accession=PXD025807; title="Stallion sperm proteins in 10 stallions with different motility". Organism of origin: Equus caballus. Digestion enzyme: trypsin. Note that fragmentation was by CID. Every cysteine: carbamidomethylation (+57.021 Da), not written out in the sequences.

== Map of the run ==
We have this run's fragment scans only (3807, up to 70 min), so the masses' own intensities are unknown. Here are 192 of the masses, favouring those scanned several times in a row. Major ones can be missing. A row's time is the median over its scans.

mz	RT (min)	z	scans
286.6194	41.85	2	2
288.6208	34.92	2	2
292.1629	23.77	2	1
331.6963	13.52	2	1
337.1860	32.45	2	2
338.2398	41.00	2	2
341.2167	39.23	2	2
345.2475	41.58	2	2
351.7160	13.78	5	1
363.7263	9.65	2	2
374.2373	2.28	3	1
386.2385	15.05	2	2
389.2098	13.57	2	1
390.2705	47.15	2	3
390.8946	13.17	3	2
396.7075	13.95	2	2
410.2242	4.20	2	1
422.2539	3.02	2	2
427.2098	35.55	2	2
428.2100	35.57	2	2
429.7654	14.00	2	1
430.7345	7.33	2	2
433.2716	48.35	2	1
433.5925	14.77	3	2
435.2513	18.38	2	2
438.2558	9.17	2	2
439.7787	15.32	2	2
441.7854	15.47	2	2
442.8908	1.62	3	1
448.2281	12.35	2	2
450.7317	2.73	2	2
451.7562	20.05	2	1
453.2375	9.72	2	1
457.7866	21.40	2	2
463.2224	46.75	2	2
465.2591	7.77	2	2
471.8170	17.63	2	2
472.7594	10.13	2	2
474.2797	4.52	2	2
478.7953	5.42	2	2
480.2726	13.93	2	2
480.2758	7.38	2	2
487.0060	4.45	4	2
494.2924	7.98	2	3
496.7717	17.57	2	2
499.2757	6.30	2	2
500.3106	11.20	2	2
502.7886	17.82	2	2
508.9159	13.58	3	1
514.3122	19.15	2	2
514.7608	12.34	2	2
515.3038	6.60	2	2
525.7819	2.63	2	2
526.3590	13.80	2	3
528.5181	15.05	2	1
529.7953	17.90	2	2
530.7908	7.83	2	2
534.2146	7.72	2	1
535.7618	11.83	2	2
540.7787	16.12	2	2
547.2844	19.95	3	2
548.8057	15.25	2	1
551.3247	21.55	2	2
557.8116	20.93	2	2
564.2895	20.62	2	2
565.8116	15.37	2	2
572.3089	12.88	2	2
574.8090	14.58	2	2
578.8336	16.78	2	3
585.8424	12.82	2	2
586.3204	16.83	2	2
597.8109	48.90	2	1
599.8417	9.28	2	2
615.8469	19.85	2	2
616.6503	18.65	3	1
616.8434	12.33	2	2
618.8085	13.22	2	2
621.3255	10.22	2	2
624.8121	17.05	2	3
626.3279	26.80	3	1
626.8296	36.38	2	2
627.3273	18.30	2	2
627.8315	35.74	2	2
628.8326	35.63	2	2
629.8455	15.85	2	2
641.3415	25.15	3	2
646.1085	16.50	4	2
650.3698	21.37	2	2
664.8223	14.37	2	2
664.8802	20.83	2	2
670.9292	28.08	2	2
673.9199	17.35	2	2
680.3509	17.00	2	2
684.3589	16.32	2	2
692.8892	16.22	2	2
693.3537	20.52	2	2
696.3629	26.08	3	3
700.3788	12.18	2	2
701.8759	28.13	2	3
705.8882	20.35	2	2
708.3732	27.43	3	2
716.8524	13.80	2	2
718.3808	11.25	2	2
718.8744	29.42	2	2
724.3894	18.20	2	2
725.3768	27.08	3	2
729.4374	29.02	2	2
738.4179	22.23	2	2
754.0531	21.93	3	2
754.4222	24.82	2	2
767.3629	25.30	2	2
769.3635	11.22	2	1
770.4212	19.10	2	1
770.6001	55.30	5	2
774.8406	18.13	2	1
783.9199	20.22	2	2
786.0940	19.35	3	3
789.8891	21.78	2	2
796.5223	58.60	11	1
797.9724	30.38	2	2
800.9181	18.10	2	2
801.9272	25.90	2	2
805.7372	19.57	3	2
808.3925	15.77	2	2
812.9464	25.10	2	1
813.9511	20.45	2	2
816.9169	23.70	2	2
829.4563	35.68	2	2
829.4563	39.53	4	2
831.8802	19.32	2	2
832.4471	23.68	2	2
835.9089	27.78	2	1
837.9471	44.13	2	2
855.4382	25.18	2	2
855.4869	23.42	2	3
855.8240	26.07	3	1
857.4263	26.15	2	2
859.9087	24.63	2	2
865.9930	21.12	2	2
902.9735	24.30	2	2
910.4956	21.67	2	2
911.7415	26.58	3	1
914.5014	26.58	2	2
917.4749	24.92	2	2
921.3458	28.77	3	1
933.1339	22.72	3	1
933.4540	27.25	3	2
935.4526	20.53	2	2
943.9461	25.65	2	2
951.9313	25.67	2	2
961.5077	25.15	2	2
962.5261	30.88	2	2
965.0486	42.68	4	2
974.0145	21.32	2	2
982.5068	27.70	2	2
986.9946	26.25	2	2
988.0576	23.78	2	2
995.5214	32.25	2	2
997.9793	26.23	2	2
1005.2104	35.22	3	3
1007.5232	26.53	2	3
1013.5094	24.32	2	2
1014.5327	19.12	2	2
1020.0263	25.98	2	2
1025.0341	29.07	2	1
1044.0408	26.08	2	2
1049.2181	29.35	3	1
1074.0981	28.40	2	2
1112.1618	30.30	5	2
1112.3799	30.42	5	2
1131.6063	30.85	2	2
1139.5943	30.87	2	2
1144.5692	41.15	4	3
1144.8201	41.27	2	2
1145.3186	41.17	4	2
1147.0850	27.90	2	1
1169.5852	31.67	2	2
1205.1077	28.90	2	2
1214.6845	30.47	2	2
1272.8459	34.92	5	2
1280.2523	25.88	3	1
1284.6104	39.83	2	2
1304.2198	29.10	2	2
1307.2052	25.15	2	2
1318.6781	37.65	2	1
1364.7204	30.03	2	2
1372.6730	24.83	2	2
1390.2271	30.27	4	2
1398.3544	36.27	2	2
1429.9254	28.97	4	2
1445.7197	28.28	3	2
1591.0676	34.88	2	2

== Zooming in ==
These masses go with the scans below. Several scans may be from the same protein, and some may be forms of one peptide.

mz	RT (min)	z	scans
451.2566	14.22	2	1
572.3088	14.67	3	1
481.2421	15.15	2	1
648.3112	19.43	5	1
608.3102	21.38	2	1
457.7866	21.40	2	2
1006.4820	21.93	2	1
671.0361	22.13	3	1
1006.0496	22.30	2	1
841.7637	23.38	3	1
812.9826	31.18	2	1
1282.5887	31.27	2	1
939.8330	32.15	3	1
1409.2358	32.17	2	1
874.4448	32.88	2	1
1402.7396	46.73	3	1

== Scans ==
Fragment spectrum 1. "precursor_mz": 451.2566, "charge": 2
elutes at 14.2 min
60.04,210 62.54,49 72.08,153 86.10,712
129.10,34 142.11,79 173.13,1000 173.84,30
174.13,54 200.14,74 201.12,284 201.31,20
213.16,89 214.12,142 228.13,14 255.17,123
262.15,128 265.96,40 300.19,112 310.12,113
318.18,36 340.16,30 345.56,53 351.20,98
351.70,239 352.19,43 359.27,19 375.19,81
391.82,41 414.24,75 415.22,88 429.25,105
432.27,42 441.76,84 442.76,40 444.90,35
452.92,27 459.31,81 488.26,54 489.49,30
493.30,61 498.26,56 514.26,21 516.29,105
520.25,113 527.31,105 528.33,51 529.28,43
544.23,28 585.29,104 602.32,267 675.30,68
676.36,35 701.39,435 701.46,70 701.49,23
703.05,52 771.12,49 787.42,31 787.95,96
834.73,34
Fragment assignments: 318.18 (y3 +GNK), 375.19 (y4 +G), 602.32 (y6 +NL), 701.39 (y7 +V), 351.20 (y7++), 201.12 (b2 +SL), 300.19 (b3 +V), 414.24 (b4 +N), 527.31 (b5 +L), 585.29 (y6-NH3), 60.04 (a1), 173.13 (a2), 200.14 (int. NL-CO), 213.16 (int. LV), 214.12 (int. VN), 228.13 (int. NL), 72.08 (immonium V), 86.10 (immonium L/I)
Sequences that fit:
1. SLVNLGGNK: 0.95
Protein: Keratin, type II cytoskeletal 1 (KRT2C, A0A5F5PMV0) (or a close relative)

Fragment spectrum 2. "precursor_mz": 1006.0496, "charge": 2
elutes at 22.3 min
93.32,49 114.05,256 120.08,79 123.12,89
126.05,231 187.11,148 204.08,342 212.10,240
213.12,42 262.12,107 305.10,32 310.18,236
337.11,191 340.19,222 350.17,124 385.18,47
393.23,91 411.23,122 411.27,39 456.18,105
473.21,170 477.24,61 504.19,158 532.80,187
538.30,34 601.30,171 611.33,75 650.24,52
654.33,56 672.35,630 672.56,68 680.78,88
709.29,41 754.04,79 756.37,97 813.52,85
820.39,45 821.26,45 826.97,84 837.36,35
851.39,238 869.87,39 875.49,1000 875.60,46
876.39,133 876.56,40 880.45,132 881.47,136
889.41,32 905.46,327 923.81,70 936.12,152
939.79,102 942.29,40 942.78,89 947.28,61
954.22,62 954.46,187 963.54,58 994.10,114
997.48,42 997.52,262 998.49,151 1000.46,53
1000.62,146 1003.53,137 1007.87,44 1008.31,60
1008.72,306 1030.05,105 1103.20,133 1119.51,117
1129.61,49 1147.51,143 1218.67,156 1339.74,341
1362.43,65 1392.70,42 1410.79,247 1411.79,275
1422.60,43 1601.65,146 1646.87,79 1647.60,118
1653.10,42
Fragment assignments: 813.52 (y7), 1129.61 (y10 +DSN), 1339.74 (y12 +PI), 1410.79 (y13 +A), 826.97 (y15++ +NK), 875.49 (y16++ +P), 262.12 (b2 +FN), 473.21 (b4 +PN), 601.30 (b5 +K), 672.35 (b6 +A), 456.18 (b4-NH3), 654.33 (b6-H2O), 120.08 (immonium F), 1411.79 (y13 isotope)
Sequences that fit:
1. FNPNKAPIDSNPITLTIR: 0.90
Protein: Phosphoinositide phospholipase C (PLCZ1, A0A0B4KE72)

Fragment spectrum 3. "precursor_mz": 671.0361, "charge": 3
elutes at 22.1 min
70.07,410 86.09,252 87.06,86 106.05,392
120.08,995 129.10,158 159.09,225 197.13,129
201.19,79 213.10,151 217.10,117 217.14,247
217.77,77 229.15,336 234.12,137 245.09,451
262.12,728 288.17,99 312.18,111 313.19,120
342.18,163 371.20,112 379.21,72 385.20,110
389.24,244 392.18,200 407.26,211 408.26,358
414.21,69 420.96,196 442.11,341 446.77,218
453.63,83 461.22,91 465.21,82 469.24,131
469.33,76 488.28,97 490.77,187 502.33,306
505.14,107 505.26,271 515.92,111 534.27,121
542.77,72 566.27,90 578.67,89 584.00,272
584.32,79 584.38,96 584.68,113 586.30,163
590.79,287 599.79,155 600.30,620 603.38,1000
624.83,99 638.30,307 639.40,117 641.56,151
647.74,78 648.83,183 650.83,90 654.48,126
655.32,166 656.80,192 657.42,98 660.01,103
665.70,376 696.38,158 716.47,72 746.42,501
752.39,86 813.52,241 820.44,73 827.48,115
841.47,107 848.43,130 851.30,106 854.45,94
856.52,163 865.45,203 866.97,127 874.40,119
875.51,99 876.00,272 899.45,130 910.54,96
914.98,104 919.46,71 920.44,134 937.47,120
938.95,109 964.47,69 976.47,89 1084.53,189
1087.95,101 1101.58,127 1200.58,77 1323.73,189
Fragment assignments: 389.24 (y3 +TIR), 502.33 (y4 +L), 603.38 (y5 +T), 716.47 (y6 +I), 813.52 (y7 +P), 407.26 (y7++), 262.12 (b2 +FN), 385.20 (b7++), 1084.53 (b10 +IDS), 542.77 (b10++), 599.79 (b11++ +N), 910.54 (y8-NH3), 866.97 (y16-NH3++), 245.09 (b2-NH3), 655.32 (b6-NH3), 865.45 (b8-NH3), 590.79 (b11-H2O++), 234.12 (a2), 639.40 (int. PITLTI), 70.07 (immonium P), 86.09 (immonium L/I), 120.08 (immonium F)
Sequences that fit:
1. FNPNKAPIDSNPITLTIR: 0.90
Protein: Phosphoinositide phospholipase C (PLCZ1, A0A0B4KE72)

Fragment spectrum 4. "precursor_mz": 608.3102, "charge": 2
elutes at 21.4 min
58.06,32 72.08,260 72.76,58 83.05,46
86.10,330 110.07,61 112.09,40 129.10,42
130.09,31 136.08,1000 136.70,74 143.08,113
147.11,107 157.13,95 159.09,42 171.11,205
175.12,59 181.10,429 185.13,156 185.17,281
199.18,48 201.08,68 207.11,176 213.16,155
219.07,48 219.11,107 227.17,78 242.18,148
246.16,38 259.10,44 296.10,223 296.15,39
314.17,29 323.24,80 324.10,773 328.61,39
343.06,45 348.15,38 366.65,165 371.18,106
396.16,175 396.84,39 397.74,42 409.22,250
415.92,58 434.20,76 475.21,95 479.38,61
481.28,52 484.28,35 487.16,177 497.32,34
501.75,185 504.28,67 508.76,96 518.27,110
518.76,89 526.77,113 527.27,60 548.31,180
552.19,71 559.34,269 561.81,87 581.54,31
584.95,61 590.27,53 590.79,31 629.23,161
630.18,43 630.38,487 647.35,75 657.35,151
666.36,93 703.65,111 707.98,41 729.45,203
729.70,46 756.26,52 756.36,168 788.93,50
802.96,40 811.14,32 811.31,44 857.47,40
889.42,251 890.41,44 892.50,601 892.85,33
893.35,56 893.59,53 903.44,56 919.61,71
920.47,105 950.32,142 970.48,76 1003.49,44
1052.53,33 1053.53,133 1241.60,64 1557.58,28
Fragment assignments: 147.11 (y1 +K), 559.34 (y5), 630.38 (y6 +A), 729.45 (y7 +V), 892.50 (y8 +Y), 1052.53 (y9 +C), 526.77 (y9++), 324.10 (b2 +YC), 487.16 (b3 +Y), 129.10 (y1-H2O), 130.09 (y1-NH3), 242.18 (y2-H2O), 296.10 (a2), 72.08 (immonium V), 86.10 (immonium L/I), 136.08 (immonium Y)
Sequences that fit:
1. YCYVAADLLK: 0.99
Protein: Actin like 9 (A0A3Q2HAZ2)

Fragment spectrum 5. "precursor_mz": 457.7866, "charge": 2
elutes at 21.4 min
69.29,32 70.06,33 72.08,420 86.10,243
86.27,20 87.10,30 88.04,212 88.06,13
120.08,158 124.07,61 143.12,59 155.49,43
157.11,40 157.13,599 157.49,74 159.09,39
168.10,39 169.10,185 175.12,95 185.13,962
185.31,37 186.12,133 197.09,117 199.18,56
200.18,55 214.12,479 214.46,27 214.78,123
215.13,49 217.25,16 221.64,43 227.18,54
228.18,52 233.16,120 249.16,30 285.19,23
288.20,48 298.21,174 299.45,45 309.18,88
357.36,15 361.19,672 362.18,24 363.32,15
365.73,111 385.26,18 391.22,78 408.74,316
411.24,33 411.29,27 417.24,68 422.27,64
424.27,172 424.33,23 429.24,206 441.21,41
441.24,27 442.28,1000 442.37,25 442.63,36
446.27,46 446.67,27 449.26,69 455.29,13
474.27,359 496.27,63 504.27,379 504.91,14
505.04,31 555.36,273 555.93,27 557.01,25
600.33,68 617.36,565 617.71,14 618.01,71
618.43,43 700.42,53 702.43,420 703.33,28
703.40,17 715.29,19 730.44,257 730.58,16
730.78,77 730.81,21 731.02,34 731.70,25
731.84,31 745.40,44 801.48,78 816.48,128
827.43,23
Fragment assignments: 175.12 (y1 +R), 288.20 (y2 +I), 417.24 (y3 +E), 504.27 (y4 +S), 617.36 (y5 +L), 309.18 (y5++), 730.44 (y6 +L), 365.73 (y6++), 422.27 (y7++ +L), 185.13 (b2 +AL), 298.21 (b3 +L), 411.29 (b4 +L), 600.33 (y5-NH3), 157.13 (a2), 86.10 (immonium L/I), 87.10 (immonium L/I isotope)
Sequences that fit:
1. ALLLSEIR: 0.90
Likely co-fragmented peptide: VNFIPGLR, 2+, precursor 458.27. Ions: 214.12 (b2), 361.19 (b3), 442.28 (y4), 474.27 (b4), 555.36 (y5), 702.43 (y6)

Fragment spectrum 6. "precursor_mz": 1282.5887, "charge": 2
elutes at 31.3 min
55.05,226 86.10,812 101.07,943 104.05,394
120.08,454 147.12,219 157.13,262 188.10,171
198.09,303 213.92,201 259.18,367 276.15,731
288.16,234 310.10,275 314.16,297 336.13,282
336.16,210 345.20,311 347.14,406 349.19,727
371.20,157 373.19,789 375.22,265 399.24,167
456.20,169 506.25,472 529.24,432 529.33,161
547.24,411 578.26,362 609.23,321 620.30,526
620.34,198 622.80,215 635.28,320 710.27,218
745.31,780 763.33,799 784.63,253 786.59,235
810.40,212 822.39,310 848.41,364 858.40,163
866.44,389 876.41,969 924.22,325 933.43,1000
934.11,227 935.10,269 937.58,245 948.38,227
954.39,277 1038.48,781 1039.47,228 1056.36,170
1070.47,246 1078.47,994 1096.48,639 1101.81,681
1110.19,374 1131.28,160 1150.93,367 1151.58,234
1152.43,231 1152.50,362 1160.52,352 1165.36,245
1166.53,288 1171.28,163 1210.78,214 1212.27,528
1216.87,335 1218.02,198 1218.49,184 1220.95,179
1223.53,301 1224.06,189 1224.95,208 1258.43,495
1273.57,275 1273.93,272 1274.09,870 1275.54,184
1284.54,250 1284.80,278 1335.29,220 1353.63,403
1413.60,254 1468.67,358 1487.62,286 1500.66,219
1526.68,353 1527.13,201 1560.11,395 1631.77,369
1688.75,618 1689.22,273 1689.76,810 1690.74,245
Fragment assignments: 147.12 (y1 +K), 276.15 (y2 +E), 375.22 (y3 +V), 620.30 (y5 +NM), 866.44 (y7 +FV), 1038.48 (y9 +GD), 1151.58 (y10 +L), 1353.63 (y12 +AM), 1468.67 (y13 +D), 1631.77 (y14 +Y), 1688.75 (y15 +G), 1160.52 (y21++), 373.19 (b3 +IMQ), 547.24 (b5 +SS), 763.33 (b7 +SE), 876.41 (b8 +I), 933.43 (b9 +G), 1096.48 (b10 +Y), 1413.60 (b13 +DAM), 1526.68 (b14 +L), 529.24 (b5-H2O), 745.31 (b7-H2O), 858.40 (b8-H2O), 1078.47 (b10-H2O), 345.20 (a3), 848.41 (a8), 1273.57 (parent-H2O++), 1274.09 (parent-NH3++), 347.14 (int. MQS), 86.10 (immonium L/I), 104.05 (immonium M), 120.08 (immonium F), 1689.76 (y15 isotope)
Sequences that fit:
1. IMQSSSEIGYDAMLGDFVNMVEK: 0.99
Protein: 60 kDa heat shock protein, mitochondrial (HSPD1, A0A9L0S8L8)

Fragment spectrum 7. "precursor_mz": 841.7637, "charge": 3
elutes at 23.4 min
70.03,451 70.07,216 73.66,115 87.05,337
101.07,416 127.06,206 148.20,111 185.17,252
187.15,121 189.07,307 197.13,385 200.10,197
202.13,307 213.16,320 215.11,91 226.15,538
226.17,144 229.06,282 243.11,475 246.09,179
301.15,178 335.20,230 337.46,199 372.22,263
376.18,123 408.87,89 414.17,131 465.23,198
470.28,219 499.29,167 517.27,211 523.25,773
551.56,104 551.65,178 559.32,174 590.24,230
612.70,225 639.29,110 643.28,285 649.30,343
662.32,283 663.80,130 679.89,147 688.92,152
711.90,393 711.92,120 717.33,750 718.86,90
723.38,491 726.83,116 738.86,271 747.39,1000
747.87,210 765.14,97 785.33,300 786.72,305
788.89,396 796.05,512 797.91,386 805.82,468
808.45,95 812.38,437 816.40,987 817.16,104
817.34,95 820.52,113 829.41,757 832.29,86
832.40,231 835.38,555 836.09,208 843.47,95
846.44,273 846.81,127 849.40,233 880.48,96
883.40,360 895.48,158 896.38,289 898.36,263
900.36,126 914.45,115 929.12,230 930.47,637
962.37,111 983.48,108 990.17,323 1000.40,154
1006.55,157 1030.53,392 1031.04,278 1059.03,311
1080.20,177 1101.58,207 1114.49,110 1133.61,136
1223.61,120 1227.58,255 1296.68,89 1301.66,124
Fragment assignments: 372.22 (y3 +PQK), 717.33 (y6 +GCQ), 816.40 (y7 +V), 1030.53 (y9 +TI), 1101.58 (y10 +A), 1301.66 (y12 +TV), 189.07 (b2 +MG), 849.40 (b8), 662.32 (b12++), 747.39 (b14++ +VA), 797.91 (b15++ +T), 643.28 (y5-NH3), 738.86 (b14-NH3++), 788.89 (b15-H2O++), 895.48 (b17-NH3++), 836.09 (parent-NH3+++), 70.07 (immonium P), 101.07 (immonium Q)
Sequences that fit:
1. MGFAGQTRPIYTVATIVGCQPQK: 0.90
Protein: Actin like 9 (A0A3Q2HAZ2)

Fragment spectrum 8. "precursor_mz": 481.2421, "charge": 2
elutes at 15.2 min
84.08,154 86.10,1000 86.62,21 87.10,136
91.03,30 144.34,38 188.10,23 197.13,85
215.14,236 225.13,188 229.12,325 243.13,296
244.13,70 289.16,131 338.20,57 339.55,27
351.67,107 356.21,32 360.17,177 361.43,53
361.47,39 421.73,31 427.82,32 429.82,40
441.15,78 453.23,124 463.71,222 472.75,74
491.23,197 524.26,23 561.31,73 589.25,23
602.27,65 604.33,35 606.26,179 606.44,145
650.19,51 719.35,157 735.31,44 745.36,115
Fragment assignments: 289.16 (y2 +NR), 491.23 (y4 +AM), 606.26 (y5 +D), 719.35 (y6 +L), 360.17 (y6++), 243.13 (b2 +EI), 356.21 (b3 +L), 338.20 (b3-H2O), 453.23 (b4-H2O), 524.26 (b5-H2O), 215.14 (a2), 86.10 (immonium L/I), 87.10 (immonium L/I isotope)
Sequences that fit:
1. EILDAMNR: 0.95
Protein: glycerol kinase (GK2, F6UEE0)

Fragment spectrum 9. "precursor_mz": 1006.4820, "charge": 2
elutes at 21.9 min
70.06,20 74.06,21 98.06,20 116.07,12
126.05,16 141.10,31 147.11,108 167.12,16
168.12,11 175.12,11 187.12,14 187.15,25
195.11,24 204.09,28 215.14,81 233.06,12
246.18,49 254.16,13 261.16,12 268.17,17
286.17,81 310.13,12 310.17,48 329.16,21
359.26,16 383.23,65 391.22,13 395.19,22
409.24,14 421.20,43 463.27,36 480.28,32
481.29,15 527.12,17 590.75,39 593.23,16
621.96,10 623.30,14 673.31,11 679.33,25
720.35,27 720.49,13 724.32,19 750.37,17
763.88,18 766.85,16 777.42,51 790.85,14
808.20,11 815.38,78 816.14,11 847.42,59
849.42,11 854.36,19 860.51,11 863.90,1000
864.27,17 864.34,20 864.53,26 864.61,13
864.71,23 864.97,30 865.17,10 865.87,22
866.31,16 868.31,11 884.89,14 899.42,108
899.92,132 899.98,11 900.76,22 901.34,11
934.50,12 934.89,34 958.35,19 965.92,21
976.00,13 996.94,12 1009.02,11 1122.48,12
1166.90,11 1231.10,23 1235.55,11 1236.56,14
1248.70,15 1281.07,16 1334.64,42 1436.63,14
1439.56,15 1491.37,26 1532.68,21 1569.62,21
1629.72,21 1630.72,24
Fragment assignments: 147.11 (y1 +K), 246.18 (y2 +V), 359.26 (y3 +L), 679.33 (y5 +CC), 750.37 (y6 +A), 847.42 (y7 +P), 1122.48 (y9 +DC), 1235.55 (y10 +L), 1532.68 (y13 +PEA), 766.85 (y13++), 1629.72 (y14 +P), 815.38 (y14++), 863.90 (y15++ +P), 899.42 (y16++ +A), 215.14 (b2 +TL), 286.17 (b3 +A), 383.23 (b4 +P), 480.28 (b5 +P), 777.42 (b8 +PEA), 268.17 (b3-H2O), 74.06 (a1), 187.15 (a2), 167.12 (int. PP-CO), 195.11 (int. PP), 395.19 (int. PPEA), 623.30 (int. PPEALD), 70.06 (immonium P), 899.92 (y16++ isotope), 1236.56 (y10 isotope), 1630.72 (y14 isotope)
Sequences that fit:
1. TLAPPPEALDCPACCLVK: 0.99
Protein: a variant or close relative of BTB domain-containing protein (LOC100066986, F7A6Z7)

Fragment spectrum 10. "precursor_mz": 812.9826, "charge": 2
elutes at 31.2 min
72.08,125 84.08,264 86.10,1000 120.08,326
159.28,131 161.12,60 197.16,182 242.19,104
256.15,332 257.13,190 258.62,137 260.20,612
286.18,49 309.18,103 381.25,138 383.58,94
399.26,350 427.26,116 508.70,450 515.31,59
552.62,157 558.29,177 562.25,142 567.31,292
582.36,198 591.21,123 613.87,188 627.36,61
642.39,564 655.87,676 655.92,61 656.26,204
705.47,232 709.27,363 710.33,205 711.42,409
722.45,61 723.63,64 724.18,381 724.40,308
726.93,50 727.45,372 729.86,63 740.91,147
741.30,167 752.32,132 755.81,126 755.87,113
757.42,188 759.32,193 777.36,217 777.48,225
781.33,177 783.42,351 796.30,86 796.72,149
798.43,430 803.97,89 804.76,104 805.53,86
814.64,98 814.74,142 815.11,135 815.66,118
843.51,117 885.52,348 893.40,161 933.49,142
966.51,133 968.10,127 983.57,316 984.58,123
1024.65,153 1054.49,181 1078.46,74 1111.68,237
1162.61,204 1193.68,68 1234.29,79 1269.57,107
Fragment assignments: 260.20 (y2 +LK), 642.39 (y5 +PWV), 757.42 (y6 +D), 885.52 (y7 +K), 1111.68 (y9 +II), 613.87 (y10++ +D), 726.93 (y12++ +IL), 777.48 (y13++ +T), 286.18 (b3 +ATI), 399.26 (b4 +L), 627.36 (b6 +DI), 983.57 (b9 +IKD), 381.25 (b4-H2O), 722.45 (b7-H2O), 803.97 (parent-H2O++), 72.08 (immonium V), 84.08 (immonium K-NH3), 86.10 (immonium L/I)
Sequences that fit:
1. ATILDIIKDPWVLK: 0.99
Protein: Testis-specific serine/threonine-protein kinase 4 (TSSK4, F6T3X1)

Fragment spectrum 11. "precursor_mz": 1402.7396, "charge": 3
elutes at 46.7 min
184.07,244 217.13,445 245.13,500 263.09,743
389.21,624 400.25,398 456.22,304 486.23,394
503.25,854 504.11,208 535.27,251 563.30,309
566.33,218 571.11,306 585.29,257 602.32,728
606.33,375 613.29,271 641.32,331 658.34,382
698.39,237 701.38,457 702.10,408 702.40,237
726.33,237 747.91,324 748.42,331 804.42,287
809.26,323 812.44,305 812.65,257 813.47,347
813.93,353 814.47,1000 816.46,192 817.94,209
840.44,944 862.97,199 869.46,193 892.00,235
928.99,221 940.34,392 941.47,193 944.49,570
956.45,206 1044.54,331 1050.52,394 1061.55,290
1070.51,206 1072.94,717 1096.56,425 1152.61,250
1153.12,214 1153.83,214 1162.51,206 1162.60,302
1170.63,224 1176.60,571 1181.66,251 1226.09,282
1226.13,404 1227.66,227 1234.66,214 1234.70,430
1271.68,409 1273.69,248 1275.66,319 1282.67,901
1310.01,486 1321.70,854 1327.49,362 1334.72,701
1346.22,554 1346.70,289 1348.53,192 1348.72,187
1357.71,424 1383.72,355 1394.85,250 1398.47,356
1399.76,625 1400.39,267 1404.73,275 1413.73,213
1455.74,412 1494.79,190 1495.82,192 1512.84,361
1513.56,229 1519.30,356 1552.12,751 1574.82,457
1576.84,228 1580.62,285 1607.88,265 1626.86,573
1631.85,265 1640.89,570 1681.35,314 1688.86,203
Fragment assignments: 389.21 (y3 +NQK), 503.25 (y4 +N), 602.32 (y5 +V), 701.38 (y6 +V), 814.47 (y7 +L), 1170.63 (y10 +NLE), 1271.68 (y11 +T), 1399.76 (y12 +Q), 1512.84 (y13 +L), 1640.89 (y14 +Q), 1234.66 (y21++), 245.13 (b2 +MI), 1413.73 (b12), 1176.60 (b20++), 486.23 (y4-NH3), 585.29 (y5-NH3), 1152.61 (y10-H2O), 1494.79 (y13-H2O), 1495.82 (y13-NH3), 747.91 (y13-H2O++), 748.42 (y13-NH3++), 812.44 (y14-NH3++), 1226.13 (y21-NH3++), 1275.66 (y22-NH3++), 869.46 (b8-H2O), 217.13 (a2), 456.22 (int. VNNQ)
Sequences that fit:
1. MIPPFTSIFLHEILVMVYGYTIQLQTNLELVVNNQK: 0.90
Protein: Zonadhesin (ZAN, A0A9L0S0J2)

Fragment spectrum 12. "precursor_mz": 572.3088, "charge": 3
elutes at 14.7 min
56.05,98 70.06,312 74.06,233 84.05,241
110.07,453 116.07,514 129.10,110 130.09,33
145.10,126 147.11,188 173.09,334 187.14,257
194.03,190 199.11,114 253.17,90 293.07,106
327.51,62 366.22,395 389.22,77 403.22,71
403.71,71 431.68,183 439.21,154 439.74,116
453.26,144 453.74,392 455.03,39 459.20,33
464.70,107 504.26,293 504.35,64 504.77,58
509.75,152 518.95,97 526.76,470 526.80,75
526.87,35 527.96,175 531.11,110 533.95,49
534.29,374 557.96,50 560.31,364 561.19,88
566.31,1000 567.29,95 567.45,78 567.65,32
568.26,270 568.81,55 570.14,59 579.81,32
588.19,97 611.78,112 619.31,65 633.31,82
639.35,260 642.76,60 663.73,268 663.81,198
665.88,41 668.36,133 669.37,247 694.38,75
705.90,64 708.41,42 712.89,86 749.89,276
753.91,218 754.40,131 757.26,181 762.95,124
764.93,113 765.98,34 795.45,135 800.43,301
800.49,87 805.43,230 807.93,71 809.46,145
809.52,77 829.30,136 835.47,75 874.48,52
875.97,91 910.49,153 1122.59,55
Fragment assignments: 116.07 (y1 +P), 439.21 (y4 +PPE), 708.41 (y6 +LR), 809.46 (y7 +T), 910.49 (y8 +T), 173.09 (b2 +TA), 668.36 (b6), 805.43 (b7 +H), 403.22 (b7++), 453.74 (b8++ +T), 504.26 (b9++ +T), 800.43 (b14++), 579.81 (y10-H2O++), 74.06 (a1), 145.10 (a2), 566.31 (parent-H2O+++), 70.06 (immonium P), 110.07 (immonium H)
Sequences that fit:
1. TALRPEHTTLRPPEP: 0.99
Protein: Ammonium transporter Rh type C (RHCG, F6Q0U3)

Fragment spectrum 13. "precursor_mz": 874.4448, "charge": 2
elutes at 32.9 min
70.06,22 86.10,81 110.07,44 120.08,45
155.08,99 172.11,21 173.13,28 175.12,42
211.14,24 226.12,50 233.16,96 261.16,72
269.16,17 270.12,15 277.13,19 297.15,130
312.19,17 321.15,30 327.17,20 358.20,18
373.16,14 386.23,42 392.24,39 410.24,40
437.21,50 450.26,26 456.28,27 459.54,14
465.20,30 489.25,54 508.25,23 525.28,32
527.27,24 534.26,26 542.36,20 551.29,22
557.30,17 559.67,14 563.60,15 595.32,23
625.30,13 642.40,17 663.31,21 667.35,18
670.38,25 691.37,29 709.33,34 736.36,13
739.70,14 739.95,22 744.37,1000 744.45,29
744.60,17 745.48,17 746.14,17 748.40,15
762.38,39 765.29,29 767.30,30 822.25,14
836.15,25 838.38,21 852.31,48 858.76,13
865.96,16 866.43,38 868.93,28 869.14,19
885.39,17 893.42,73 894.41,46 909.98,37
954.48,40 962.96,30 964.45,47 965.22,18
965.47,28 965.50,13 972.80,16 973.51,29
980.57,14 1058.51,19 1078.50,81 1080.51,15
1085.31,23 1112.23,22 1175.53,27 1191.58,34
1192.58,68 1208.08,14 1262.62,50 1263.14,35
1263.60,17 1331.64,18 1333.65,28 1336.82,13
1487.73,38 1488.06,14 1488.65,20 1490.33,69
Fragment assignments: 175.12 (y1 +R), 534.26 (y4 +MLD), 663.31 (y5 +E), 762.38 (y6 +V), 893.42 (y7 +M), 964.45 (y8 +A), 1078.50 (y9 +N), 1191.58 (y10 +L), 1262.62 (y11 +A), 1333.65 (y12 +A), 1487.73 (y14 +PG), 744.37 (y14++), 261.16 (b2 +FI), 557.30 (b6), 670.38 (b7 +L), 233.16 (a2), 642.40 (a7), 155.08 (int. PG), 211.14 (int. IP), 226.12 (int. PGA), 297.15 (int. PGAA), 410.24 (int. PGAAL), 70.06 (immonium P), 86.10 (immonium L/I), 120.08 (immonium F)
Sequences that fit:
1. FIPGAALNAMVEMLDR: 0.99
Protein: Isoleucine--tRNA ligase, mitochondrial (IARS2, A0A3Q2I7V9)

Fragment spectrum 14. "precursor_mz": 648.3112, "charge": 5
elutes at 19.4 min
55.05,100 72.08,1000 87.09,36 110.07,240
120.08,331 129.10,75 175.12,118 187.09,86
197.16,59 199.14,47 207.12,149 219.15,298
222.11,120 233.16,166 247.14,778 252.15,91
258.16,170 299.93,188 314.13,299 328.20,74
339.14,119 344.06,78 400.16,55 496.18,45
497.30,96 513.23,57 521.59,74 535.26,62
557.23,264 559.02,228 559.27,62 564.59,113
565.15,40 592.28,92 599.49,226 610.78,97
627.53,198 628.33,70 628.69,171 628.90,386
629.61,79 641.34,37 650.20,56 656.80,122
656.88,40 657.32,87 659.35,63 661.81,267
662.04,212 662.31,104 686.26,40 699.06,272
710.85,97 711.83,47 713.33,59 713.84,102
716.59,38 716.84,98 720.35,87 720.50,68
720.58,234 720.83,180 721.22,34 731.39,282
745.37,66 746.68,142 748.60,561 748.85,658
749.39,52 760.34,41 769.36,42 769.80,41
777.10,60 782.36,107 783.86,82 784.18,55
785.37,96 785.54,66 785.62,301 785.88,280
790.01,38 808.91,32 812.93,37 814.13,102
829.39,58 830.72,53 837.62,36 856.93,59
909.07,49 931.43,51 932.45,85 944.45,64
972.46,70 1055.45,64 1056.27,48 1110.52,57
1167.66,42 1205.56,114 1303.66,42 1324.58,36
Fragment assignments: 175.12 (y1 +R), 258.16 (y4++ +RPS), 932.45 (y8), 535.26 (y9++ +H), 592.28 (y11++ +GG), 656.80 (y12++ +E), 713.33 (y13++ +I), 521.59 (y14+++ +H), 564.59 (y15+++ +E), 247.14 (b2 +VF), 731.39 (b6), 659.35 (b10++), 559.27 (b13+++ +NDE), 769.36 (b19+++), 497.30 (y4-H2O), 829.39 (b13-H2O++), 219.15 (a2), 496.18 (int. NDEH), 72.08 (immonium V), 110.07 (immonium H), 120.08 (immonium F), 713.84 (y13++ isotope)
Sequences that fit:
1. VFLSFHRPFWNDEHIEGGHSNTDRPSR: 0.90
Protein: L-amino-acid oxidase (IL4I1, A0A5F5PJ15)

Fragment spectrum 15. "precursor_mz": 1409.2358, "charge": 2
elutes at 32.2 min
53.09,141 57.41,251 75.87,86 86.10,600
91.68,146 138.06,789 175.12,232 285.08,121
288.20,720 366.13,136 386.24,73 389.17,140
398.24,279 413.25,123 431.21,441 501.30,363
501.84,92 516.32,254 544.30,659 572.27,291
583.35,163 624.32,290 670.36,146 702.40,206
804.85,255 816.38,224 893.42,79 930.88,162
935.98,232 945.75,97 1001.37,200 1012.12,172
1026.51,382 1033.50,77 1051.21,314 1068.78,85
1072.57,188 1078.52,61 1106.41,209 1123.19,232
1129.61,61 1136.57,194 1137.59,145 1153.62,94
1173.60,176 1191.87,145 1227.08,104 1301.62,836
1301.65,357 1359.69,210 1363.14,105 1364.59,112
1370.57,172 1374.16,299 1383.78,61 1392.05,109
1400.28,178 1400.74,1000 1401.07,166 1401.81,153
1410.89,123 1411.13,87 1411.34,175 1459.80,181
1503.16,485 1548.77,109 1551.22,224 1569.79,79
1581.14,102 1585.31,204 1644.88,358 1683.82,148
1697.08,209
Fragment assignments: 175.12 (y1 +R), 288.20 (y2 +L), 516.32 (y4 +LD), 702.40 (y5 +W), 1644.88 (y14), 1137.59 (y19++), 431.21 (b4), 544.30 (b5 +I), 1072.57 (b9), 1173.60 (b10 +T), 1359.69 (b12 +GE), 1569.79 (b14 +PL), 1400.74 (parent-NH3++), 386.24 (int. KVTG), 86.10 (immonium L/I)
Sequences that fit:
1. ETTVIWDKVTGEPLYNAVVWLDLR: 0.90
Protein: glycerol kinase (GK2, F6UEE0)

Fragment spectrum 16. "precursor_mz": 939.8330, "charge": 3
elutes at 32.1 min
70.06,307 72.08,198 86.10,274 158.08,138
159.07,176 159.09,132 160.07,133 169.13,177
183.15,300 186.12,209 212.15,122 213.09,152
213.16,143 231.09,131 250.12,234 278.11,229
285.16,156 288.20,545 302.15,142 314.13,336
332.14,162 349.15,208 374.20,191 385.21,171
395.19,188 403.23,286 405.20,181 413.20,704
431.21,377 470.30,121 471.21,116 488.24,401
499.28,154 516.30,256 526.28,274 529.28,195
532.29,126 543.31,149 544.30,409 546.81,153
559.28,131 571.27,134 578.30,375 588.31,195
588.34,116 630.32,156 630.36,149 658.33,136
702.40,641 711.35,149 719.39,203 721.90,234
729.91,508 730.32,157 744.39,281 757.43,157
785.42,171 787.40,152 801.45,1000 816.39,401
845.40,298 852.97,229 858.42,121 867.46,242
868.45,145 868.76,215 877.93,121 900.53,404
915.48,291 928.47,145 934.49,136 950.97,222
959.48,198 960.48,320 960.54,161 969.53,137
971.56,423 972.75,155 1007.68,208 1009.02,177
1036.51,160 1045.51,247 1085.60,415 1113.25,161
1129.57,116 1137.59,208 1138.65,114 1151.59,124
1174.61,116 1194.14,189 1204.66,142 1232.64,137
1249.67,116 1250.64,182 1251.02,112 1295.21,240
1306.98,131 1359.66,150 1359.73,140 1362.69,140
The same neutral mass as scan 15, in a different charge state and at about the same time. The peaks in common include that scan's b4, b5, b12, y2, y5 and y19++.
Fragment assignments: 288.20 (y2 +LR), 403.23 (y3 +D), 516.30 (y4 +L), 702.40 (y5 +W), 801.45 (y6 +V), 900.53 (y7 +V), 971.56 (y8 +A), 1085.60 (y9 +N), 543.31 (y9++), 729.91 (y12++ +PLY), 1137.59 (y19++), 1194.14 (y20++ +I), 231.09 (b2 +ET), 332.14 (b3 +T), 431.21 (b4 +V), 544.30 (b5 +I), 845.40 (b7 +WD), 1359.66 (b12), 785.42 (b14++ +PL), 959.48 (b17++ +YNA), 1009.02 (b18++ +V), 1151.59 (b20++ +VW), 213.09 (b2-H2O), 314.13 (b3-H2O), 413.20 (b4-H2O), 526.28 (b5-H2O), 578.30 (b10-H2O++), 858.42 (b15-NH3++), 950.97 (b17-NH3++), 159.07 (int. TG), 213.16 (int. VI), 250.12 (int. YN-CO), 278.11 (int. YN), 488.24 (int. PLYN), 529.28 (int. WDKV), 70.06 (immonium P), 72.08 (immonium V), 86.10 (immonium L/I), 159.09 (immonium W)
Sequences that fit:
1. ETTVIWDKVTGEPLYNAVVWLDLR: 0.99
Protein: glycerol kinase (GK2, F6UEE0)

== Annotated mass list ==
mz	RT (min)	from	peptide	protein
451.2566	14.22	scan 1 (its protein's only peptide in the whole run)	SLVNLGGNK	KRT2C (or a close relative) (rests on one peptide)
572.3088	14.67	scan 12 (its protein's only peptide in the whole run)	TALRPEHTTLRPPEP	RHCG (rests on one peptide)
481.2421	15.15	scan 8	EILDAMNR	GK2
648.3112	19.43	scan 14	VFLSFHRPFWNDEHIEGGHSNTDRPSR	IL4I1
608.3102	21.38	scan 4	YCYVAADLLK	Actin like 9 (A0A3Q2HAZ2)
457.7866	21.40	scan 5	ALLLSEIR	-
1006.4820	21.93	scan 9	TLAPPPEALDCPACCLVK	a variant or close relative of BTB domain-containing protein (F7A6Z7)
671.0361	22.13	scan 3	FNPNKAPIDSNPITLTIR	PLCZ1
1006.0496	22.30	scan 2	FNPNKAPIDSNPITLTIR	PLCZ1
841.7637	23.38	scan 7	MGFAGQTRPIYTVATIVGCQPQK	Actin like 9 (A0A3Q2HAZ2)
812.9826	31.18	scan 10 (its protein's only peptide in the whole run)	ATILDIIKDPWVLK	TSSK4 (rests on one peptide)
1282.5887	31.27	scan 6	IMQSSSEIGYDAMLGDFVNMVEK	HSPD1
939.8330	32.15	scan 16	ETTVIWDKVTGEPLYNAVVWLDLR	GK2
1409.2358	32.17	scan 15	ETTVIWDKVTGEPLYNAVVWLDLR	GK2
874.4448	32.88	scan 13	FIPGAALNAMVEMLDR	IARS2
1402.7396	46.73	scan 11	MIPPFTSIFLHEILVMVYGYTIQLQTNLELVVNNQK	ZAN

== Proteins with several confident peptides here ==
- Scans 4 and 7: 2 peptides of Actin like 9 (A0A3Q2HAZ2). These scans cover residues 120-142 and 315-324 of its 460 residues.
- Scans 8, 15 and 16: 2 peptides of glycerol kinase (GK2, F6UEE0). These scans cover residues 95-118 and 382-389 of its 529 residues.